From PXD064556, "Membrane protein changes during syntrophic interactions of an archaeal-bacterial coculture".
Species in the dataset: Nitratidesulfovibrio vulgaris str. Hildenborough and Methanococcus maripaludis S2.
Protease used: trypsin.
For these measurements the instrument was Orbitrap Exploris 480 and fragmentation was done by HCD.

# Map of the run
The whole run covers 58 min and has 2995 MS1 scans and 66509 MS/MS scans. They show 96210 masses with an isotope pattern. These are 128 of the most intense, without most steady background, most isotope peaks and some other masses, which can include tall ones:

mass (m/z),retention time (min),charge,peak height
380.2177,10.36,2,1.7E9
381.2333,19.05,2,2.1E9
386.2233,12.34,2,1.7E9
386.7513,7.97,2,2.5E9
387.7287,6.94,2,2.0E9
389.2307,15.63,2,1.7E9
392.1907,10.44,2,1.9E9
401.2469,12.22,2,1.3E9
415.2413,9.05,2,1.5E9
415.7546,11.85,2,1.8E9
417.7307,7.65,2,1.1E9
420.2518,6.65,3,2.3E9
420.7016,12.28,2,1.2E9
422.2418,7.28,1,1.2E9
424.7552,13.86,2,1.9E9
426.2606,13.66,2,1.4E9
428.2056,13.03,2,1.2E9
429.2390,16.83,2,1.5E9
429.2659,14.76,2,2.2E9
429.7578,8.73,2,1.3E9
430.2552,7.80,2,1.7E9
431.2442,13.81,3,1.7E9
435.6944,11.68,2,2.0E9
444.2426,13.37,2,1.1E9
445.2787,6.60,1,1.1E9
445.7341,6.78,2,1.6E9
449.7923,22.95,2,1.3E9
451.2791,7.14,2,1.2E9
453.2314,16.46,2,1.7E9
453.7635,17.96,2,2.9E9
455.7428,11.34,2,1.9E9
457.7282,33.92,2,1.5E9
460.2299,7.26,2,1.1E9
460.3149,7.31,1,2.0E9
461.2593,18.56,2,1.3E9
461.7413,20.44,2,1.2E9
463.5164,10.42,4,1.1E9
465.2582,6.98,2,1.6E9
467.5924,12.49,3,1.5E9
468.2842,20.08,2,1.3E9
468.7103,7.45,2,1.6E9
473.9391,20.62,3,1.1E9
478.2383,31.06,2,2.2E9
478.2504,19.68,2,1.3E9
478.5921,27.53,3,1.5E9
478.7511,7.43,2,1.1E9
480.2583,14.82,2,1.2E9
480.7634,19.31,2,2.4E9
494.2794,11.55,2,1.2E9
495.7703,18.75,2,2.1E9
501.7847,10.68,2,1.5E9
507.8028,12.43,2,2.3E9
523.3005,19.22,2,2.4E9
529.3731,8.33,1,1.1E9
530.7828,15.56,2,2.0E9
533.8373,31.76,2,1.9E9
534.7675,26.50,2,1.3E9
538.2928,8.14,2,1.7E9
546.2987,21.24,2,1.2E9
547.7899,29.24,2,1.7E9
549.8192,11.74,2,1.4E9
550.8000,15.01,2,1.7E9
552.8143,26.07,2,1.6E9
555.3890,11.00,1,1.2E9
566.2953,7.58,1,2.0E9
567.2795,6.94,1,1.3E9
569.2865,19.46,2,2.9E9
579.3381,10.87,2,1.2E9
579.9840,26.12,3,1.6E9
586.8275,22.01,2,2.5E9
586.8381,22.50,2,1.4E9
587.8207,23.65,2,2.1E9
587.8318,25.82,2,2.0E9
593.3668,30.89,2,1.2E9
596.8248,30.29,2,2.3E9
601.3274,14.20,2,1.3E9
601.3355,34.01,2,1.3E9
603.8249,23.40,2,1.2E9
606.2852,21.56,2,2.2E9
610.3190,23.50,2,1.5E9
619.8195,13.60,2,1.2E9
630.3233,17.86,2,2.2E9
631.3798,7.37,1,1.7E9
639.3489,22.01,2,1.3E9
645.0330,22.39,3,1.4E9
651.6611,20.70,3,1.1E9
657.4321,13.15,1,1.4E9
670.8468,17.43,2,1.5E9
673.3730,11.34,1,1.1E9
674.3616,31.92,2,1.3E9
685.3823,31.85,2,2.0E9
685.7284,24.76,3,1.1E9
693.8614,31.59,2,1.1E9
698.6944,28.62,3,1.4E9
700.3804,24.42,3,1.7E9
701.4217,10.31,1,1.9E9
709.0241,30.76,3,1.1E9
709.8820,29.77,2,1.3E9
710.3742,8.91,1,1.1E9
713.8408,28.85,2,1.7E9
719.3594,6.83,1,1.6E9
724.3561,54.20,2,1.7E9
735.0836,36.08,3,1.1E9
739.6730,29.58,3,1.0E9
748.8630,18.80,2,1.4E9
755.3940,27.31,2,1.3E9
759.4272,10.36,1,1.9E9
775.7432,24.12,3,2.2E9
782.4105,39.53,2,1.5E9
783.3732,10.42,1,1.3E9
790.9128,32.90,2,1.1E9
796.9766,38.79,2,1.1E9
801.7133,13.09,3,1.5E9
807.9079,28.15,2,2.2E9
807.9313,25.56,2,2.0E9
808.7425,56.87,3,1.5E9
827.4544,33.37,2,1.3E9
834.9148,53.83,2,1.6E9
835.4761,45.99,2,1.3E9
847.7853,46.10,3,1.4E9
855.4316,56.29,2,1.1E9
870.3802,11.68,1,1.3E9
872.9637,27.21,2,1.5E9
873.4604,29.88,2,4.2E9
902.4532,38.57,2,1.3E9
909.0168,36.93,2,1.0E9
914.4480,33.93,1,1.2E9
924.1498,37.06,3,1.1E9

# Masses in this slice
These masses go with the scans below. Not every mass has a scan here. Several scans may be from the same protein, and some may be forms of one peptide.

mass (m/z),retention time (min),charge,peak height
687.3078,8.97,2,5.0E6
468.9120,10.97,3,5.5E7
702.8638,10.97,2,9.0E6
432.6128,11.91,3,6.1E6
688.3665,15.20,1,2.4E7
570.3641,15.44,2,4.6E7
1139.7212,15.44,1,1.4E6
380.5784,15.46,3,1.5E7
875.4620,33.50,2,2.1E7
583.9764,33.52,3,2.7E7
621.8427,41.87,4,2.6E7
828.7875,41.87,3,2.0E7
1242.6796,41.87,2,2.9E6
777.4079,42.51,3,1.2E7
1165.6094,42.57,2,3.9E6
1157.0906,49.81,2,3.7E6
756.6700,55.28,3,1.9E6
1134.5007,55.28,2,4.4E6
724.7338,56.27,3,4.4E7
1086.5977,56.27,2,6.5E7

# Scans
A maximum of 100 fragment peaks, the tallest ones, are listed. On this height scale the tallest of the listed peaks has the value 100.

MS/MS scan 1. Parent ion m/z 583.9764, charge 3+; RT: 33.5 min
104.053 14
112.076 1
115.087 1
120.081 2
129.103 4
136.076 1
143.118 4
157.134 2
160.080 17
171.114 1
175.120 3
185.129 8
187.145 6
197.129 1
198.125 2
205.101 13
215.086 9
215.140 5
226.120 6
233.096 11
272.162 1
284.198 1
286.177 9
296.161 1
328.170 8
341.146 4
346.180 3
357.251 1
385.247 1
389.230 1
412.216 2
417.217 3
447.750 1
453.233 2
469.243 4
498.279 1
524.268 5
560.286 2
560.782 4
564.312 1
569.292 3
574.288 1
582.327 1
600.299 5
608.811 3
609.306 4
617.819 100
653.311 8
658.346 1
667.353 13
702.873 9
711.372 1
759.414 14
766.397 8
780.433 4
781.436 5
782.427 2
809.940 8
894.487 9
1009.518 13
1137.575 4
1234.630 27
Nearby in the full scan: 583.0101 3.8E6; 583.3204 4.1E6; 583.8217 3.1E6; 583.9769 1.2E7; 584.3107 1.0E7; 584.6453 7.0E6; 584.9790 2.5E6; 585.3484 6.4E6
Possible peptides: {"MTLAVPQDKLEAFMR": 0.99}
From: Phosphoribosylformylglycinamidine synthase subunit PurL (purL, A0A0H3A5G7, Nitratidesulfovibrio vulgaris)
Peak assignments:
175.120,y1
453.233,y3
524.268,y4
653.311,y5
766.397,y6
894.487,y7
447.750,y7++
1009.518,y8
1137.575,y9
569.292,y9++
1234.630,y10
617.819,y10++
667.353,y11++
702.873,y12++
759.414,y13++
809.940,y14++
233.096,b2
346.180,b3
417.217,b4
560.286,y9-H2O++
560.782,y9-NH3++
608.811,y10-H2O++
609.306,y10-NH3++
658.346,y11-H2O++
215.086,b2-H2O
328.170,b3-H2O
498.279,b5-H2O
205.101,a2
143.118,int AV-CO
157.134,int LA-CO
171.114,int AV
185.129,int LA
187.145,int TL-CO
197.129,int VP
198.125,int PQ-CO
215.140,int TL
226.120,int PQ
284.198,int LAV
286.177,int TLA
341.146,int PQD
385.247,int TLAV
469.243,int PQDK
582.327,int PQDKL
711.372,int PQDKLE
104.053,Imm-M
120.081,Imm-F

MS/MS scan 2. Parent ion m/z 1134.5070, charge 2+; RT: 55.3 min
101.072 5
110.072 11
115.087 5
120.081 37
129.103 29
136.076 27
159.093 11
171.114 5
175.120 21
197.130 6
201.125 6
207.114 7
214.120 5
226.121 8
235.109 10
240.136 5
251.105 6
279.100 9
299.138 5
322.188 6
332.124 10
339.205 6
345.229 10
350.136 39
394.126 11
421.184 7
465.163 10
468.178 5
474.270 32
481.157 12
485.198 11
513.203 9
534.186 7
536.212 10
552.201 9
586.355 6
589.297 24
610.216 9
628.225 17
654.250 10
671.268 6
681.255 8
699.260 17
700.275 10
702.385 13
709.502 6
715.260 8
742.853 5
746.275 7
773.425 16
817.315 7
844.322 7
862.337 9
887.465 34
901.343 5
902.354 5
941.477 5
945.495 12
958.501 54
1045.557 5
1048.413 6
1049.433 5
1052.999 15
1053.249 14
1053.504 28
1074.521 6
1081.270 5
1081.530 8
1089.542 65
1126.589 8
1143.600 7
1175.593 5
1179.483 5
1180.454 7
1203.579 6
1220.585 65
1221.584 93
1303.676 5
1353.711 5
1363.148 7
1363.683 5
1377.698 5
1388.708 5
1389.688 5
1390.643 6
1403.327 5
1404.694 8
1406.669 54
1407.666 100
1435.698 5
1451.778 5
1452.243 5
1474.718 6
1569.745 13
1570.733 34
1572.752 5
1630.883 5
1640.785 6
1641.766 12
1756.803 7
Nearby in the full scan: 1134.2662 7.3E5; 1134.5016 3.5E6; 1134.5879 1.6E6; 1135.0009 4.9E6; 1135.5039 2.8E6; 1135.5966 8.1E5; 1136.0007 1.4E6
Possible peptides: {"FSDYDAYWMMANAIDEAVR": 0.90}
From: Phosphoribosylformylglycinamidine synthase subunit PurL (purL, A0A0H3A5G7, Nitratidesulfovibrio vulgaris)
Peak assignments:
175.120,y1
345.229,y3
474.270,y4
589.297,y5
702.385,y6
773.425,y7
887.465,y8
958.501,y9
1089.542,y10
1220.585,y11
1406.669,y12
1569.745,y13
1640.785,y14
235.109,b2
350.136,b3
513.203,b4
628.225,b5
699.260,b6
862.337,b7
1048.413,b8
941.477,y9-NH3
332.124,b3-H2O
610.216,b5-H2O
681.255,b6-H2O
844.322,b7-H2O
207.114,a2
671.268,a6
171.114,int AV
251.105,int DY-CO
279.100,int DY
394.126,int DYD
465.163,int DYDA
481.157,int SDYD
120.081,Imm-F
136.076,Imm-Y
159.093,Imm-W
1221.584,y11 isotope

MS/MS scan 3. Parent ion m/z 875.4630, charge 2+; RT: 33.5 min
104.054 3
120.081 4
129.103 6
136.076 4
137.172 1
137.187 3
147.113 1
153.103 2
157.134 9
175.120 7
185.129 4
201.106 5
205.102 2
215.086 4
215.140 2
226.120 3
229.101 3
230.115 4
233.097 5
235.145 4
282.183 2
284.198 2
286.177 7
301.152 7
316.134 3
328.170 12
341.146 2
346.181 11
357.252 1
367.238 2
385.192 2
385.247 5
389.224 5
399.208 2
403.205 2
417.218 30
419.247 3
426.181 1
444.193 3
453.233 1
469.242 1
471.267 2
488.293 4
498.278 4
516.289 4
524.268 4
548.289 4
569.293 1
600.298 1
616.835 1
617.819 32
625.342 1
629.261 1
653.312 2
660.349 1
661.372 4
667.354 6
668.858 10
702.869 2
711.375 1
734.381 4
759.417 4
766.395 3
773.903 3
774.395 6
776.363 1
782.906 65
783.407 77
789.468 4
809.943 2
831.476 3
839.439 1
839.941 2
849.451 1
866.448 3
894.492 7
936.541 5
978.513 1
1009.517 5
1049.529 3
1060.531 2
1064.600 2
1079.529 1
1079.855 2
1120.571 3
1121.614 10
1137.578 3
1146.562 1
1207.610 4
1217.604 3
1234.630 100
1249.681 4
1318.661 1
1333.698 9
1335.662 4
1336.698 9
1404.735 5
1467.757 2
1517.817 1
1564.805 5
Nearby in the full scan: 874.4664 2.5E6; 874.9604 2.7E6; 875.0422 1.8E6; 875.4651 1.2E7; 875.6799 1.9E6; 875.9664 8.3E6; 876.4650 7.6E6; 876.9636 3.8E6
Same neutral mass as scan 1, at another charge and at about the same time. Recurring here: that scan's y9, y9++, y10, y10++, y11++, y12++, y13++ and y14++.
Possible peptides: {"MTLAVPQDKLEAFMR": 0.99}
From: Phosphoribosylformylglycinamidine synthase subunit PurL (purL, A0A0H3A5G7, Nitratidesulfovibrio vulgaris)
Peak assignments:
175.120,y1
453.233,y3
524.268,y4
653.312,y5
766.395,y6
894.492,y7
1009.517,y8
1137.578,y9
569.293,y9++
1234.630,y10
617.819,y10++
1333.698,y11
667.354,y11++
1404.735,y12
702.869,y12++
1517.817,y13
759.417,y13++
809.943,y14++
233.097,b2
346.181,b3
417.218,b4
516.289,b5
1217.604,y10-NH3
215.086,b2-H2O
328.170,b3-H2O
399.208,b4-H2O
498.278,b5-H2O
205.102,a2
389.224,a4
488.293,a5
866.448,prec-H2O++
157.134,int LA-CO
185.129,int LA
215.140,int TL
226.120,int PQ
284.198,int LAV
286.177,int TLA
341.146,int PQD
385.247,int TLAV
469.242,int PQDK
711.375,int PQDKLE
104.054,Imm-M
120.081,Imm-F

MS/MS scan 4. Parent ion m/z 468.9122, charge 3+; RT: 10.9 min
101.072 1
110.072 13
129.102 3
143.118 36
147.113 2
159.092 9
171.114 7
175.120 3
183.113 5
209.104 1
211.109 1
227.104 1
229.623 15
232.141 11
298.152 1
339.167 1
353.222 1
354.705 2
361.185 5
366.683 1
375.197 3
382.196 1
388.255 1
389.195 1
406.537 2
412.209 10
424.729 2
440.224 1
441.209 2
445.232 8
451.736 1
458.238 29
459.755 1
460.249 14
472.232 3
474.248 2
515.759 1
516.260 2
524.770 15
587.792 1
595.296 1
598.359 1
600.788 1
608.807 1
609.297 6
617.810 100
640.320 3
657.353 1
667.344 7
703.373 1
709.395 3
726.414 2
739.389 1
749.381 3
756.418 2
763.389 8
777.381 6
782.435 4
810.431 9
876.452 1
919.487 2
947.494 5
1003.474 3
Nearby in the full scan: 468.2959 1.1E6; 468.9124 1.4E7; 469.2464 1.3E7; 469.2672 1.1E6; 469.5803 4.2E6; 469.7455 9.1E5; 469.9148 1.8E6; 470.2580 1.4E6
Possible peptides: {"AVWERPAHPEGR": 0.99}
From: Phosphoribosylformylglycinamidine synthase subunit PurL (purL, A0A0H3A5G7, Nitratidesulfovibrio vulgaris)
Peak assignments:
175.120,y1
232.141,y2
361.185,y3
458.238,y4
229.623,y4++
595.296,y5
298.152,y5++
763.389,y7
382.196,y7++
919.487,y8
460.249,y8++
524.770,y9++
617.810,y10++
412.209,y10+++
667.344,y11++
445.232,y11+++
171.114,b2
739.389,b6
810.431,b7
947.494,b8
474.248,b8++
440.224,y4-H2O
441.209,y4-NH3
451.736,y8-NH3++
515.759,y9-H2O++
516.260,y9-NH3++
608.807,y10-H2O++
609.297,y10-NH3++
143.118,a2
782.435,a7
209.104,int AH
227.104,int PE
472.232,int WER
110.072,Imm-H
159.092,Imm-W

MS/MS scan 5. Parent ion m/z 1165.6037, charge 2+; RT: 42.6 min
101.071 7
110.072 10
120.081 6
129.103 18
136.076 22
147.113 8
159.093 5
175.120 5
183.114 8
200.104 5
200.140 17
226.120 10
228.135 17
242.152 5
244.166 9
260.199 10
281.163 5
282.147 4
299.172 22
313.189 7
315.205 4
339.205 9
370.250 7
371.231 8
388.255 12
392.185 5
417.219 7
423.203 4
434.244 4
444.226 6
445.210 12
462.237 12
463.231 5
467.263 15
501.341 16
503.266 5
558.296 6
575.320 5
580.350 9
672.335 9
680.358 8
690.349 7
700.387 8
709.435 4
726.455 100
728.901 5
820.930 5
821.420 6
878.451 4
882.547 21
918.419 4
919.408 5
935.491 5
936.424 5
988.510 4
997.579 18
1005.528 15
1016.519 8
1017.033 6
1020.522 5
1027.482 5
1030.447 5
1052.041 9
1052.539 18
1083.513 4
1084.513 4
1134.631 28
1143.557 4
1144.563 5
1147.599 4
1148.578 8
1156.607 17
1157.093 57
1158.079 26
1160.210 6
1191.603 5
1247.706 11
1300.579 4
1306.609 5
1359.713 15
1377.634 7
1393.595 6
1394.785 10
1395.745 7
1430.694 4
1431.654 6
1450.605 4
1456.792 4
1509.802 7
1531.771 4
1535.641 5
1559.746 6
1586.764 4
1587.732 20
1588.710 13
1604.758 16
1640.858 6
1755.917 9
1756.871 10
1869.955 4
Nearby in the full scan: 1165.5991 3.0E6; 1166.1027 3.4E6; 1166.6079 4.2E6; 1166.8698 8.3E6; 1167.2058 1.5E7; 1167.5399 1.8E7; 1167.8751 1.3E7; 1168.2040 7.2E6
Possible peptides: {"QVAYLDMDFLHDGVPQLQLK": 0.99}
From: Phosphoribosylformylglycinamidine synthase subunit PurL (purL, A0A0H3A5G7, Nitratidesulfovibrio vulgaris)
Peak assignments:
147.113,y1
260.199,y2
388.255,y3
501.341,y4
726.455,y6
882.547,y8
997.579,y9
1134.631,y10
1247.706,y11
1394.785,y12
1509.802,y13
1640.858,y14
820.930,y14++
878.451,y15++
1016.519,y17++
1052.041,y18++
228.135,b2
299.172,b3
462.237,b4
575.320,b5
690.349,b6
936.424,b8
1604.758,b14
129.103,y1-H2O
371.231,y3-NH3
709.435,y6-NH3
281.163,b3-H2O
282.147,b3-NH3
444.226,b4-H2O
445.210,b4-NH3
558.296,b5-NH3
672.335,b6-H2O
918.419,b8-H2O
1587.732,b14-NH3
1027.482,b18-NH3++
101.071,a1
200.140,a2
434.244,a4
1156.607,prec-H2O++
1157.093,prec-NH3++
226.120,int PQ
242.152,int QL
339.205,int PQL
392.185,int YLD
423.203,int LHDG
467.263,int PQLQ
580.350,int PQLQL
110.072,Imm-H
120.081,Imm-F
136.076,Imm-Y
1052.539,y18++ isotope

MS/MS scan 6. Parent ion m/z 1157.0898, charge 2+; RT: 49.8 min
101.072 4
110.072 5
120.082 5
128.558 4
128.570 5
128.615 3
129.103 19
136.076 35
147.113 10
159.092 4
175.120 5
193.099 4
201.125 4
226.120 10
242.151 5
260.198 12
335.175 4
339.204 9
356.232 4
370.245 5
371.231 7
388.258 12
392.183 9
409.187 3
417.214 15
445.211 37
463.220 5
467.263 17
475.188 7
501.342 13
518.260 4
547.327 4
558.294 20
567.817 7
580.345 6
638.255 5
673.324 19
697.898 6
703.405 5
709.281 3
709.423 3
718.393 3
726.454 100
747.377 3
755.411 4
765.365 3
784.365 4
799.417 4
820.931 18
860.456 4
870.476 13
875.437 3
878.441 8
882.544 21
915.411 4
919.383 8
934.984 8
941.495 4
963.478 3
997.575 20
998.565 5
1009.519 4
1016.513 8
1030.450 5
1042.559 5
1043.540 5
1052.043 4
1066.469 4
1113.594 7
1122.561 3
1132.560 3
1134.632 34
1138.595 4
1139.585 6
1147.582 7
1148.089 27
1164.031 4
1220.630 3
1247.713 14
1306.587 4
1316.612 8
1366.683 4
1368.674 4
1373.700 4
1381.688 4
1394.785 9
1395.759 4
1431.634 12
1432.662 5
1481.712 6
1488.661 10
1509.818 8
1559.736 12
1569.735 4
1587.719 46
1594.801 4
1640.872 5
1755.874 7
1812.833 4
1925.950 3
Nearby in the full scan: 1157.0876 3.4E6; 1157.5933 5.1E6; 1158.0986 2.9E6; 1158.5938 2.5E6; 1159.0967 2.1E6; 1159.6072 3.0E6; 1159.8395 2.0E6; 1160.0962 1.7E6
Compared with scan 5, the neutral mass is about 17.03 Da lighter. Recurring here: scan 5's y11, y12, y13, y14, y14++, y15++, y17++ and y18++. Moved by the same mass: scan 5's b4 to 445.211, b5 to 558.294, b6 to 673.324, b8 to 919.383, b14 to 1587.719.
Possible peptides: {"(pyro)-QVAYLDMDFLHDGVPQLQLK": 0.99}
From: Phosphoribosylformylglycinamidine synthase subunit PurL (purL, A0A0H3A5G7, Nitratidesulfovibrio vulgaris)
Peak assignments:
147.113,y1
260.198,y2
388.258,y3
501.342,y4
726.454,y6
882.544,y8
997.575,y9
1134.632,y10
567.817,y10++
1247.713,y11
1394.785,y12
697.898,y12++
1509.818,y13
755.411,y13++
1640.872,y14
820.931,y14++
1755.874,y15
878.441,y15++
934.984,y16++
1016.513,y17++
1052.043,y18++
445.211,b4
558.294,b5
673.324,b6
919.383,b8
1066.469,b9
1316.612,b11
1431.634,b12
1488.661,b13
1587.719,b14
1812.833,b16
129.103,y1-H2O
370.245,y3-H2O
371.231,y3-NH3
709.423,y6-NH3
193.099,b2-H2O
417.214,a4
1559.736,a14
1148.089,prec-H2O++
226.120,int PQ
242.151,int QL
339.204,int PQL
392.183,int YLD
409.187,int HDGV
463.220,int AYLD
467.263,int PQLQ
475.188,int LDMD
580.345,int PQLQL
101.072,Imm-Q
110.072,Imm-H
120.082,Imm-F
136.076,Imm-Y

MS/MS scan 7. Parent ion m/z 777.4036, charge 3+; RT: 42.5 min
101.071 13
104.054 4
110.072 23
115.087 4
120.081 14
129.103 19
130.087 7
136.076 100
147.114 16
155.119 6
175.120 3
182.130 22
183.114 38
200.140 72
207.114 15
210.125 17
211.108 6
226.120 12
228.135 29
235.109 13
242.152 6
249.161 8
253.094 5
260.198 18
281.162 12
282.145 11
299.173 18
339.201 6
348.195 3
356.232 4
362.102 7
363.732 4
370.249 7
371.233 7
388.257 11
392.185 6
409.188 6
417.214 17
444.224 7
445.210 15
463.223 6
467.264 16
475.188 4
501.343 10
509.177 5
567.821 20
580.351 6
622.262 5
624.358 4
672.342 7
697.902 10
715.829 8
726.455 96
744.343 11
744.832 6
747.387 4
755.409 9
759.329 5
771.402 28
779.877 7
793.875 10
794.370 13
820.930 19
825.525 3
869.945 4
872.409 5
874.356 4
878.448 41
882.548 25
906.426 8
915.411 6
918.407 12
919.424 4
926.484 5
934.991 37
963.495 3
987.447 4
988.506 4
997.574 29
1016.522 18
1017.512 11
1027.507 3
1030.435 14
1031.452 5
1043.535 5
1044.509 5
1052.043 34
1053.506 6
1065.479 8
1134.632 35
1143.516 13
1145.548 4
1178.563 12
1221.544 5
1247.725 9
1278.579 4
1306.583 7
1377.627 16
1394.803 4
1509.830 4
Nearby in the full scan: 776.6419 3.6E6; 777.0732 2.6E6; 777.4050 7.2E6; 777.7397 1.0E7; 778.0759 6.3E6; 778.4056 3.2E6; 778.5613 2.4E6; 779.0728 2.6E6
Same neutral mass as scan 5, at another charge and at about the same time. Recurring here: that scan's y10, y11, y12, y13, y14++, y15++, y17++ and y18++.
Possible peptides: {"QVAYLDMDFLHDGVPQLQLK": 0.99}
From: Phosphoribosylformylglycinamidine synthase subunit PurL (purL, A0A0H3A5G7, Nitratidesulfovibrio vulgaris)
Peak assignments:
147.114,y1
260.198,y2
388.257,y3
501.343,y4
726.455,y6
363.732,y6++
825.525,y7
882.548,y8
997.574,y9
1134.632,y10
567.821,y10++
1247.725,y11
624.358,y11++
1394.803,y12
697.902,y12++
1509.830,y13
755.409,y13++
820.930,y14++
878.448,y15++
934.991,y16++
1016.522,y17++
1052.043,y18++
228.135,b2
299.173,b3
129.103,y1-H2O
130.087,y1-NH3
370.249,y3-H2O
371.233,y3-NH3
926.484,y16-NH3++
1043.535,y18-NH3++
210.125,b2-H2O
211.108,b2-NH3
281.162,b3-H2O
282.145,b3-NH3
444.224,b4-H2O
445.210,b4-NH3
672.342,b6-H2O
918.407,b8-H2O
1065.479,b9-H2O
1178.563,b10-H2O
715.829,b12-H2O++
744.343,b13-H2O++
744.832,b13-NH3++
793.875,b14-H2O++
794.370,b14-NH3++
906.426,b16-H2O++
1027.507,b18-NH3++
101.071,a1
200.140,a2
771.402,prec-H2O+++
207.114,int AY-CO
226.120,int PQ
235.109,int AY
242.152,int QL
253.094,int HD
348.195,int AYL
362.102,int DMD
392.185,int YLD
409.188,int HDGV
463.223,int AYLD
467.264,int PQLQ
475.188,int LDMD
509.177,int DMDF
580.351,int PQLQL
104.054,Imm-M
110.072,Imm-H
120.081,Imm-F
136.076,Imm-Y

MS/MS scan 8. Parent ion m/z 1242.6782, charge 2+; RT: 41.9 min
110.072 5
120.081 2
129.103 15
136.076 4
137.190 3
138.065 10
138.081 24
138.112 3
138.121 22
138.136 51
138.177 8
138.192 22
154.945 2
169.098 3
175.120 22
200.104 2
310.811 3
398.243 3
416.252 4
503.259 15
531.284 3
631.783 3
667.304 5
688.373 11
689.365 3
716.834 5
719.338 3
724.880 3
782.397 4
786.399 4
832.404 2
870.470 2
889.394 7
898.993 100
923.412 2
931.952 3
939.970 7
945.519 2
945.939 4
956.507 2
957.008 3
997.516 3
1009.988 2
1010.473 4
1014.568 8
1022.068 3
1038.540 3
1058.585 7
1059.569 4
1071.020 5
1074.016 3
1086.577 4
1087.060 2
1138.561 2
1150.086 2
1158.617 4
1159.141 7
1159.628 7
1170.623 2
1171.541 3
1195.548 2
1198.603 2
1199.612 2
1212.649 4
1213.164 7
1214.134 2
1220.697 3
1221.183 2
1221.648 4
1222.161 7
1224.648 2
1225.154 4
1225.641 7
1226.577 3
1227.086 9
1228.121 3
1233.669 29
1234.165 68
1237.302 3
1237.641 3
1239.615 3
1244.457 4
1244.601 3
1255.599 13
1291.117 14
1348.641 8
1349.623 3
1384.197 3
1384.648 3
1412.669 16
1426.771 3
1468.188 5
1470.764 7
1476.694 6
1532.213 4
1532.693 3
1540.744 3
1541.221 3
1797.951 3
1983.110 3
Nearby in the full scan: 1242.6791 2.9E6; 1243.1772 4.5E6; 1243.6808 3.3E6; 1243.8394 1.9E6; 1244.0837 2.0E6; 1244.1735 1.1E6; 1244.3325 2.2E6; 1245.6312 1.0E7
Possible peptides: {"APLKYDGLRPWEILLSEAQER": 0.99}
From: Phosphoribosylformylglycinamidine synthase subunit PurL (purL, A0A0H3A5G7, Nitratidesulfovibrio vulgaris)
Peak assignments:
175.120,y1
503.259,y4
719.338,y6
832.404,y7
945.519,y8
1058.585,y9
1470.764,y12
870.470,y14++
898.993,y15++
956.507,y16++
1158.617,y19++
169.098,b2
688.373,b6
1014.568,b9
1426.771,b12
1170.623,y10-NH3
1150.086,y19-NH3++
1233.669,prec-H2O++
1234.165,prec-NH3++
136.076,Imm-Y
957.008,y16++ isotope

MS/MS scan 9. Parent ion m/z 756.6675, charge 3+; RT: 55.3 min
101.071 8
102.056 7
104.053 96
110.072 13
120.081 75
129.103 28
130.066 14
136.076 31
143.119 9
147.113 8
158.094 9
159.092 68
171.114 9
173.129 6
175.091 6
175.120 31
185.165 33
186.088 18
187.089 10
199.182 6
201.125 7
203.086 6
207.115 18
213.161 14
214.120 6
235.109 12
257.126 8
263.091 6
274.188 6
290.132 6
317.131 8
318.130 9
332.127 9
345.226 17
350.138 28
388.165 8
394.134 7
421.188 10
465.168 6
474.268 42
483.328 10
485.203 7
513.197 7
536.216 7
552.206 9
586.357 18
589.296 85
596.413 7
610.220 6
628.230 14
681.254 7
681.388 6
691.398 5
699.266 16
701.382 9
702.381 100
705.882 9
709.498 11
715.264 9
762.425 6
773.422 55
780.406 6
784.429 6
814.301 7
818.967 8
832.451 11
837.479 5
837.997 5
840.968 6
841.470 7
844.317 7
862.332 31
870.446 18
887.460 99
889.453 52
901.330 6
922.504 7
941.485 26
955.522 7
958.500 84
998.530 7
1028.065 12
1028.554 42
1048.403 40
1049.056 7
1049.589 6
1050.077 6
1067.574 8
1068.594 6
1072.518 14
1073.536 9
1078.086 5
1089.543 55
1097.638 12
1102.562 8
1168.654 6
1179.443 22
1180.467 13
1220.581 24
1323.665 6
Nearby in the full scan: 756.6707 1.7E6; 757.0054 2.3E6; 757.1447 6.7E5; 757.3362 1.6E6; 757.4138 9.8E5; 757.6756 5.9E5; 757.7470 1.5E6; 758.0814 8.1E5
The same neutral mass as scan 2, at another charge and at about the same time. The peaks in common include that scan's y4, y5, y6, y7, y8, y9, y10 and y11.
Possible peptides: {"FSDYDAYWMMANAIDEAVR": 0.99}
From: Phosphoribosylformylglycinamidine synthase subunit PurL (purL, A0A0H3A5G7, Nitratidesulfovibrio vulgaris)
Peak assignments:
175.120,y1
274.188,y2
345.226,y3
474.268,y4
589.296,y5
702.381,y6
773.422,y7
887.460,y8
958.500,y9
1089.543,y10
1220.581,y11
235.109,b2
350.138,b3
513.197,b4
628.230,b5
699.266,b6
862.332,b7
1048.403,b8
1179.443,b9
158.094,y1-NH3
870.446,y8-NH3
941.485,y9-NH3
1072.518,y10-NH3
332.127,b3-H2O
610.220,b5-H2O
681.254,b6-H2O
844.317,b7-H2O
207.115,a2
485.203,a4
143.119,int AV-CO
171.114,int AV
175.091,int MA-CO
186.088,int AN
203.086,int MA
257.126,int ANA
263.091,int MM
290.132,int WM-CO
317.131,int MAN
318.130,int WM
388.165,int MANA
421.188,int AYW
465.168,int DYDA
536.216,int DAYW
102.056,Imm-E
104.053,Imm-M
120.081,Imm-F
136.076,Imm-Y
159.092,Imm-W
Likely also present: KAAVILISDGEANVGMDPVTAAK, 3+, precursor 757.41. Ions: y1 147.113, b5 483.328, y6 586.357, b6 596.413, y7 701.382, b7 709.498, y9 889.453, y11 1102.562

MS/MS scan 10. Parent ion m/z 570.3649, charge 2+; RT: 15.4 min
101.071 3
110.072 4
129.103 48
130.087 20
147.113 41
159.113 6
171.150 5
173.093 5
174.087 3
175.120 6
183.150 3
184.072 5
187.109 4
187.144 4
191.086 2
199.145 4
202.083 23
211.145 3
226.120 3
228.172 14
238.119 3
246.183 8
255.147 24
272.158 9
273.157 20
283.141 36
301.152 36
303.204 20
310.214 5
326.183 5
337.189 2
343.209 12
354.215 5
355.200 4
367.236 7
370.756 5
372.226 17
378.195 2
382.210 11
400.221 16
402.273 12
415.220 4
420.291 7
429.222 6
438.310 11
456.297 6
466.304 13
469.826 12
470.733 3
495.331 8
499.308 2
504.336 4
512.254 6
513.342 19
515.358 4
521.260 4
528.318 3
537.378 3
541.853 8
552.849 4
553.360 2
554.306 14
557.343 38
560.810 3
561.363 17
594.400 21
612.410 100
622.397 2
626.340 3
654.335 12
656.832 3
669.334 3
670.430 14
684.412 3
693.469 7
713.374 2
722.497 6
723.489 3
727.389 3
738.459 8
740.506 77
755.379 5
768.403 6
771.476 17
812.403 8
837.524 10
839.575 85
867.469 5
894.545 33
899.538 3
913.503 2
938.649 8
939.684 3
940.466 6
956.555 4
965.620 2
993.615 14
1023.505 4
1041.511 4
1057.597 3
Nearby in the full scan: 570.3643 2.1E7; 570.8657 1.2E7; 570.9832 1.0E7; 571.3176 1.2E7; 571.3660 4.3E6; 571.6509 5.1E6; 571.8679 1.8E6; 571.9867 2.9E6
Possible peptides: {"GGSVVKPLVGVK": 0.99}
From: Phosphoribosylformylglycinamidine synthase subunit PurL (purL, A0A0H3A5G7, Nitratidesulfovibrio vulgaris)
Peak assignments:
147.113,y1
246.183,y2
303.204,y3
402.273,y4
515.358,y5
612.410,y6
740.506,y7
370.756,y7++
839.575,y8
420.291,y8++
938.649,y9
469.826,y9++
513.342,y10++
541.853,y11++
202.083,b3
301.152,b4
400.221,b5
528.318,b6
738.459,b8
837.524,b9
894.545,b10
993.615,b11
129.103,y1-H2O
130.087,y1-NH3
228.172,y2-H2O
504.336,y10-H2O++
184.072,b3-H2O
283.141,b4-H2O
382.210,b5-H2O
174.087,a3
273.157,a4
372.226,a5
965.620,a11
561.363,prec-H2O++
159.113,int SV-CO
171.150,int VV-CO
183.150,int PL-CO
187.109,int SV
199.145,int VV
211.145,int PL
310.214,int PLV
367.236,int PLVG
438.310,int VKPL
466.304,int PLVGV

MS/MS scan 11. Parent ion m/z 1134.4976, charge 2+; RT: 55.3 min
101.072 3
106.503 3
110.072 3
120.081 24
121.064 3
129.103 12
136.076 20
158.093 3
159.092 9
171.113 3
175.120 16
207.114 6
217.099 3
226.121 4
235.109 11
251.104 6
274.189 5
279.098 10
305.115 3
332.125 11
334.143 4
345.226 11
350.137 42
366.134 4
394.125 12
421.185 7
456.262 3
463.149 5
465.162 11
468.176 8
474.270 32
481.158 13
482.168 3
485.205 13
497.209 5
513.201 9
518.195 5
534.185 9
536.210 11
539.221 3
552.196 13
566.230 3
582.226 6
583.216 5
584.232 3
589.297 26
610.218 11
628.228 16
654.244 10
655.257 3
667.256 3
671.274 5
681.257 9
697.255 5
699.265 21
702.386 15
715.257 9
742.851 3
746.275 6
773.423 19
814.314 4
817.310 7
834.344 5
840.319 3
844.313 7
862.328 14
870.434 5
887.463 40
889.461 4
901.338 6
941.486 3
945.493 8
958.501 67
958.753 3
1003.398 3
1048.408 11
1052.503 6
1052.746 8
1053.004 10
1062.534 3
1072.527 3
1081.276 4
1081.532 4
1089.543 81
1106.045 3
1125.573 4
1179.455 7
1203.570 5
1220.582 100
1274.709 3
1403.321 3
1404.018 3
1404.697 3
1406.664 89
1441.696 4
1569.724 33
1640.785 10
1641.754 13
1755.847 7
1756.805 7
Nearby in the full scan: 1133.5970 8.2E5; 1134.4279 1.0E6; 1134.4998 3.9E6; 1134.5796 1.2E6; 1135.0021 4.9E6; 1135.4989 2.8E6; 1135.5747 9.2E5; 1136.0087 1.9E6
The same neutral mass as scan 9, at another charge and at about the same time. Shared peaks include scan 9's y4, y5, y6, y7, y8, y9, y10 and y11.
Possible peptides: {"FSDYDAYWMMANAIDEAVR": 0.99}
From: Phosphoribosylformylglycinamidine synthase subunit PurL (purL, A0A0H3A5G7, Nitratidesulfovibrio vulgaris)
Peak assignments:
175.120,y1
274.189,y2
345.226,y3
474.270,y4
589.297,y5
702.386,y6
773.423,y7
887.463,y8
958.501,y9
1089.543,y10
1220.582,y11
1406.664,y12
1569.724,y13
235.109,b2
350.137,b3
513.201,b4
628.228,b5
699.265,b6
862.328,b7
1048.408,b8
1179.455,b9
158.093,y1-NH3
456.262,y4-H2O
870.434,y8-NH3
217.099,b2-H2O
332.125,b3-H2O
610.218,b5-H2O
681.257,b6-H2O
844.313,b7-H2O
207.114,a2
485.205,a4
671.274,a6
171.113,int AV
251.104,int DY-CO
279.098,int DY
366.134,int SDY
394.125,int DYD
465.162,int DYDA
481.158,int SDYD
120.081,Imm-F
136.076,Imm-Y
159.092,Imm-W

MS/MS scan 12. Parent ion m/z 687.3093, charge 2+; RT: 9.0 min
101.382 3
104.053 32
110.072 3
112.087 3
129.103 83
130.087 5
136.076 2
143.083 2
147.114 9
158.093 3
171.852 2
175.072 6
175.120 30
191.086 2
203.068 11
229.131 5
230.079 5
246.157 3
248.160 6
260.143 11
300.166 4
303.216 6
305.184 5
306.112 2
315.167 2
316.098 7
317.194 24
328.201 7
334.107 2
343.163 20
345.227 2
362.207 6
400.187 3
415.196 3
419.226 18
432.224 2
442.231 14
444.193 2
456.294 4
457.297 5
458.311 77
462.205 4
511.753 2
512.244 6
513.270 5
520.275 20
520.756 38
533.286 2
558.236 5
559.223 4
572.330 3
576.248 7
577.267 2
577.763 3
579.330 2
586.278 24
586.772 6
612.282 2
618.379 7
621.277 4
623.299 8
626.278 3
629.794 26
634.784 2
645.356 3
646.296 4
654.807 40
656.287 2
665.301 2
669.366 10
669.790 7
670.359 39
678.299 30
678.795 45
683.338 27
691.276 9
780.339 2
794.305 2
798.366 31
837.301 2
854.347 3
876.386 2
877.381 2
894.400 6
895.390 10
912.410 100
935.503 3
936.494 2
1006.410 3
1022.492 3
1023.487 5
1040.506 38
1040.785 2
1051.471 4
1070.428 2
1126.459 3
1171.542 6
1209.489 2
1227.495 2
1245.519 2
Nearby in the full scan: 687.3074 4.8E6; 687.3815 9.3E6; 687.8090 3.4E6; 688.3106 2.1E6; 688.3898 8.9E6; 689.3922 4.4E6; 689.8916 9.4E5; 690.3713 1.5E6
Possible peptides: {"DSMKNDYTGGGTK": 0.99}
From: Phosphoribosylformylglycinamidine synthase subunit PurL (purL, A0A0H3A5G7, Nitratidesulfovibrio vulgaris)
Peak assignments:
147.114,y1
248.160,y2
305.184,y3
362.207,y4
419.226,y5
520.275,y6
683.338,y7
798.366,y8
912.410,y9
1040.506,y10
520.756,y10++
1171.542,y11
586.278,y11++
629.794,y12++
203.068,b2
334.107,b3
462.205,b4
576.248,b5
691.276,b6
854.347,b7
1126.459,b11
1227.495,b12
129.103,y1-H2O
130.087,y1-NH3
894.400,y9-H2O
895.390,y9-NH3
1022.492,y10-H2O
1023.487,y10-NH3
511.753,y10-H2O++
512.244,y10-NH3++
577.267,y11-H2O++
577.763,y11-NH3++
621.277,y12-NH3++
316.098,b3-H2O
444.193,b4-H2O
558.236,b5-H2O
559.223,b5-NH3
1209.489,b12-H2O
175.072,a2
306.112,a3
678.299,prec-H2O++
678.795,prec-NH3++
230.079,int ND
260.143,int MK
104.053,Imm-M
136.076,Imm-Y

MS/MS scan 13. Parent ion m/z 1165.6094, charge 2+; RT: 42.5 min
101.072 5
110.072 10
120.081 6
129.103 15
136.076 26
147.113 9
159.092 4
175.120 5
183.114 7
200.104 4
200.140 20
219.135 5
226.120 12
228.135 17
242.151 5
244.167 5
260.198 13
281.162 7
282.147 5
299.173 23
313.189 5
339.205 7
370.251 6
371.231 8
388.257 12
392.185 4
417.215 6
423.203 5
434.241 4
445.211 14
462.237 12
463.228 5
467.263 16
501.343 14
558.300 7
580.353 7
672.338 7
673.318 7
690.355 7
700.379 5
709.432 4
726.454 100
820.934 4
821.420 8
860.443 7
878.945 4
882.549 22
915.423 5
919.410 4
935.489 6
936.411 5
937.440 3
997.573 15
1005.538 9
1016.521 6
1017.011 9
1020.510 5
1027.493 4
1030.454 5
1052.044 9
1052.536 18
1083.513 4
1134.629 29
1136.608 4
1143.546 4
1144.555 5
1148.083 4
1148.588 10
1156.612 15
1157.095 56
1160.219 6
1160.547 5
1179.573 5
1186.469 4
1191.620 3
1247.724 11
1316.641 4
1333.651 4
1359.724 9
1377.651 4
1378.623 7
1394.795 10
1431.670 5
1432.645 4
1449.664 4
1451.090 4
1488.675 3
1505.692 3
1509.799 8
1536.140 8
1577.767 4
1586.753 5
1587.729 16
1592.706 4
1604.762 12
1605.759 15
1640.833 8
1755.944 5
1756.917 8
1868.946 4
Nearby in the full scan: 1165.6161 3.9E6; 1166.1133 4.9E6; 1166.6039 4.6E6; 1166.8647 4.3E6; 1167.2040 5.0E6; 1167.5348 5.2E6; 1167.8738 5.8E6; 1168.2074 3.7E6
Same precursor as scan 5 and at about the same time. The peaks in common include that scan's y10, y11, y12, y13, y14, y14++, y17++ and y18++.
Possible peptides: {"QVAYLDMDFLHDGVPQLQLK": 0.99}
From: Phosphoribosylformylglycinamidine synthase subunit PurL (purL, A0A0H3A5G7, Nitratidesulfovibrio vulgaris)
Peak assignments:
147.113,y1
260.198,y2
388.257,y3
501.343,y4
726.454,y6
882.549,y8
997.573,y9
1134.629,y10
1247.724,y11
1394.795,y12
1509.799,y13
1640.833,y14
820.934,y14++
1868.946,y16
1016.521,y17++
1052.044,y18++
228.135,b2
299.173,b3
462.237,b4
690.355,b6
936.411,b8
1333.651,b11
1505.692,b13
1604.762,b14
915.423,b16++
129.103,y1-H2O
371.231,y3-NH3
709.432,y6-NH3
281.162,b3-H2O
282.147,b3-NH3
445.211,b4-NH3
558.300,b5-NH3
672.338,b6-H2O
673.318,b6-NH3
1488.675,b13-NH3
1586.753,b14-H2O
1587.729,b14-NH3
1027.493,b18-NH3++
101.072,a1
200.140,a2
434.241,a4
1156.612,prec-H2O++
1157.095,prec-NH3++
226.120,int PQ
242.151,int QL
339.205,int PQL
392.185,int YLD
423.203,int LHDG
467.263,int PQLQ
580.353,int PQLQL
110.072,Imm-H
120.081,Imm-F
136.076,Imm-Y
1052.536,y18++ isotope
1605.759,b14 isotope

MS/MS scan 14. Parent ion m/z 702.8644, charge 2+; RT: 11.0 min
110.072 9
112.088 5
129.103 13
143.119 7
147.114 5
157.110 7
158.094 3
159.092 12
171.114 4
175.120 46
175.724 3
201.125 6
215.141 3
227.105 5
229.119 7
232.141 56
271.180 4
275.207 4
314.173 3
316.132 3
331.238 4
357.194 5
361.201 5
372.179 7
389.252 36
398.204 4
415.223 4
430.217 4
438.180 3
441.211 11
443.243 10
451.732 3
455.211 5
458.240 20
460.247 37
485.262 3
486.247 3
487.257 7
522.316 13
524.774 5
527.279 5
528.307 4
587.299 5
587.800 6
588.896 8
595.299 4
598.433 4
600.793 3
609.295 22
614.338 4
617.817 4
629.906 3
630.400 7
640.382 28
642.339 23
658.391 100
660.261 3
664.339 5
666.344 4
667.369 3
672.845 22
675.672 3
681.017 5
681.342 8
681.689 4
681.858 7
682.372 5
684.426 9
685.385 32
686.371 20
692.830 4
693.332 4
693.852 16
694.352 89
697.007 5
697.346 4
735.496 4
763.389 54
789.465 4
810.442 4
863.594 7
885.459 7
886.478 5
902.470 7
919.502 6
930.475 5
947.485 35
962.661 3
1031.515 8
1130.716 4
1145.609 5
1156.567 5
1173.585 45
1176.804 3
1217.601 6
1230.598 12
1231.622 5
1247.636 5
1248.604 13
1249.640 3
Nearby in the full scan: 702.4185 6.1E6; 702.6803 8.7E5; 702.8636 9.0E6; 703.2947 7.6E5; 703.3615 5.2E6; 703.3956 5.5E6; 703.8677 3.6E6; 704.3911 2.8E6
Same neutral mass as scan 4, in a different charge state and at about the same time. Shared peaks include scan 4's y2, y4, y5, y7, y8, y8++, y9++ and y10++.
Possible peptides: {"AVWERPAHPEGR": 0.99}
From: Phosphoribosylformylglycinamidine synthase subunit PurL (purL, A0A0H3A5G7, Nitratidesulfovibrio vulgaris)
Peak assignments:
175.120,y1
232.141,y2
458.240,y4
595.299,y5
666.344,y6
763.389,y7
919.502,y8
460.247,y8++
524.774,y9++
617.817,y10++
171.114,b2
357.194,b3
642.339,b5
810.442,b7
947.485,b8
1173.585,b10
587.299,b10++
1230.598,b11
157.110,y1-H2O
158.094,y1-NH3
441.211,y4-NH3
902.470,y8-NH3
451.732,y8-NH3++
1031.515,y9-NH3
1217.601,y10-NH3
609.295,y10-NH3++
361.201,b6-H2O++
930.475,b8-NH3
1156.567,b10-NH3
143.119,a2
693.852,prec-H2O++
694.352,prec-NH3++
227.105,int PE
316.132,int WE
110.072,Imm-H
112.088,Imm-R-NH3
159.092,Imm-W
587.800,b10++ isotope

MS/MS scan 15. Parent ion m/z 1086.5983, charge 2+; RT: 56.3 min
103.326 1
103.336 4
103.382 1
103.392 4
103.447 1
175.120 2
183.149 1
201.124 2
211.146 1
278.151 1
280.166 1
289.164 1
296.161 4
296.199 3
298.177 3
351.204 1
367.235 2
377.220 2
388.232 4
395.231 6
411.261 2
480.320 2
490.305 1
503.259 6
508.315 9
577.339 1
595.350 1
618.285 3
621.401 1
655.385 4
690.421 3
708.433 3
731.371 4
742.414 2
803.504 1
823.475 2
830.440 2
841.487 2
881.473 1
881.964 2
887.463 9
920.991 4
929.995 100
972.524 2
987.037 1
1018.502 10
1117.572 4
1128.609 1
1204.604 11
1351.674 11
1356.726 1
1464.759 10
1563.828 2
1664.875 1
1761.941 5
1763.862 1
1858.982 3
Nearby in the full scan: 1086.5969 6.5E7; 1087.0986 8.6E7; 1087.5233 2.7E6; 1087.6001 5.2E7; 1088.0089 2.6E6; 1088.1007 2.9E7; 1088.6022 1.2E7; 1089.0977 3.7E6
Possible peptides: {"ISIPPTVLFSVMGVIDDVNR": 0.99}
From: Phosphoribosylformylglycinamidine synthase subunit PurL (purL, A0A0H3A5G7, Nitratidesulfovibrio vulgaris)
Peak assignments:
175.120,y1
289.164,y2
388.232,y3
503.259,y4
618.285,y5
731.371,y6
830.440,y7
887.463,y8
1018.502,y9
1117.572,y10
1204.604,y11
1351.674,y12
1464.759,y13
1563.828,y14
1664.875,y15
1761.941,y16
881.473,y16++
1858.982,y17
929.995,y17++
201.124,b2
411.261,b4
508.315,b5
708.433,b7
920.991,y17-H2O++
296.199,b3-H2O
490.305,b5-H2O
690.421,b7-H2O
803.504,b8-H2O
480.320,a5
183.149,int IP-CO
211.146,int IP
278.151,int PPT-H2O
280.166,int SIP-H2O
296.161,int PPT
298.177,int SIP
395.231,int SIPP
655.385,int PPTVLF

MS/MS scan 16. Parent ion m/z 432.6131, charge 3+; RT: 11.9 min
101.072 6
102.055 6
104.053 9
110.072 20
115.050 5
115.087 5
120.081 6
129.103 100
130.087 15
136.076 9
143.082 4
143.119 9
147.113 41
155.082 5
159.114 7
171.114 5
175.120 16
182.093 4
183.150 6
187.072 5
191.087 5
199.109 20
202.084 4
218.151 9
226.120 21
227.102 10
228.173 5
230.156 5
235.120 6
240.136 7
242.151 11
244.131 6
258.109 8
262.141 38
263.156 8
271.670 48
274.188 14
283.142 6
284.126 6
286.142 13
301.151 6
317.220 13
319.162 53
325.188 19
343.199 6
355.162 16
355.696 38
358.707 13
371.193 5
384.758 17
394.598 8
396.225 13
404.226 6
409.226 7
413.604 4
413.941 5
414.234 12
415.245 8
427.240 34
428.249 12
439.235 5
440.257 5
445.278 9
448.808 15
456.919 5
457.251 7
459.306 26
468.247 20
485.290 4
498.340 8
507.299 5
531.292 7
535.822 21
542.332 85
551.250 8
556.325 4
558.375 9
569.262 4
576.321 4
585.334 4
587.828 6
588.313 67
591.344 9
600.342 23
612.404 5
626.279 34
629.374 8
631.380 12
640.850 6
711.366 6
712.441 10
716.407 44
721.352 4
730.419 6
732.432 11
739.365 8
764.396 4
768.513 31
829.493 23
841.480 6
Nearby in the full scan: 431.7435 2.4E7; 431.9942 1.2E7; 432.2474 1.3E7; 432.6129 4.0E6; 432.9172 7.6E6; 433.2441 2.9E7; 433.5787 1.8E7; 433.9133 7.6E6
Compared with scan 10, this peptide measures about 156.10 Da heavier. Shared peaks include scan 10's b3 and b4. Moved by the same mass, divided by the ion's charge: that scan's y3 to 459.306 (y4 here), y4 to 558.375 (y5 here), y6 to 768.513 (y7 here), y7++ to 448.808 (y8++ here), y8++ to 498.340 (y9++ here).
Possible peptides: {"GGSVVKPLVGVKR": 0.90}
From: Phosphoribosylformylglycinamidine synthase subunit PurL (purL, A0A0H3A5G7, Nitratidesulfovibrio vulgaris)
Peak assignments:
175.120,y1
459.306,y4
230.156,y4++
558.375,y5
768.513,y7
384.758,y7++
448.808,y8++
498.340,y9++
394.598,y11+++
413.604,y12+++
115.050,b2
202.084,b3
301.151,b4
283.142,b4-H2O
413.941,y12+++ isotope
Likely also present: QAEKEGLPQVAK, 3+, precursor 433.24. Ions: y1 147.113, y2 218.151, y3 317.220, y4 445.278, y5 542.332, y7 712.441, y8 841.480

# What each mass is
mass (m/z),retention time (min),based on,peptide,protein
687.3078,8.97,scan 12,DSMKNDYTGGGTK,purL
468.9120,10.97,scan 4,AVWERPAHPEGR,purL
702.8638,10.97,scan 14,AVWERPAHPEGR,purL
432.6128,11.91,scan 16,GGSVVKPLVGVKR,purL
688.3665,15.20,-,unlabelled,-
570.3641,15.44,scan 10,GGSVVKPLVGVK,purL
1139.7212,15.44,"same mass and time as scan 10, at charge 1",GGSVVKPLVGVK,purL
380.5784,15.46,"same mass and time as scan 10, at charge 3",GGSVVKPLVGVK,purL
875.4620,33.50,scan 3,MTLAVPQDKLEAFMR,purL
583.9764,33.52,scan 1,MTLAVPQDKLEAFMR,purL
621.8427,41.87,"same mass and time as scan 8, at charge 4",APLKYDGLRPWEILLSEAQER,purL
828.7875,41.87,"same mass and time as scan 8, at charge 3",APLKYDGLRPWEILLSEAQER,purL
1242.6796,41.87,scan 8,APLKYDGLRPWEILLSEAQER,purL
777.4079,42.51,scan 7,QVAYLDMDFLHDGVPQLQLK,purL
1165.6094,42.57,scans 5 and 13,QVAYLDMDFLHDGVPQLQLK,purL
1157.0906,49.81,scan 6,(pyro)-QVAYLDMDFLHDGVPQLQLK,purL
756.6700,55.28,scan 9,FSDYDAYWMMANAIDEAVR,purL
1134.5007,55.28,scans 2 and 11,FSDYDAYWMMANAIDEAVR,purL
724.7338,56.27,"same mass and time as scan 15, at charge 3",ISIPPTVLFSVMGVIDDVNR,purL
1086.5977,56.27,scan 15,ISIPPTVLFSVMGVIDDVNR,purL

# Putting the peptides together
- Scans 1, 2, 3, 4, 5, 6, 7, 8, 9, 10, 11, 12, 13, 14, 15 and 16: 9 peptides of Phosphoribosylformylglycinamidine synthase subunit PurL (purL, A0A0H3A5G7, Nitratidesulfovibrio vulgaris). These scans cover residues 532-567, 596-627, 664-676, 705-723 and 785-817 of its 993 residues.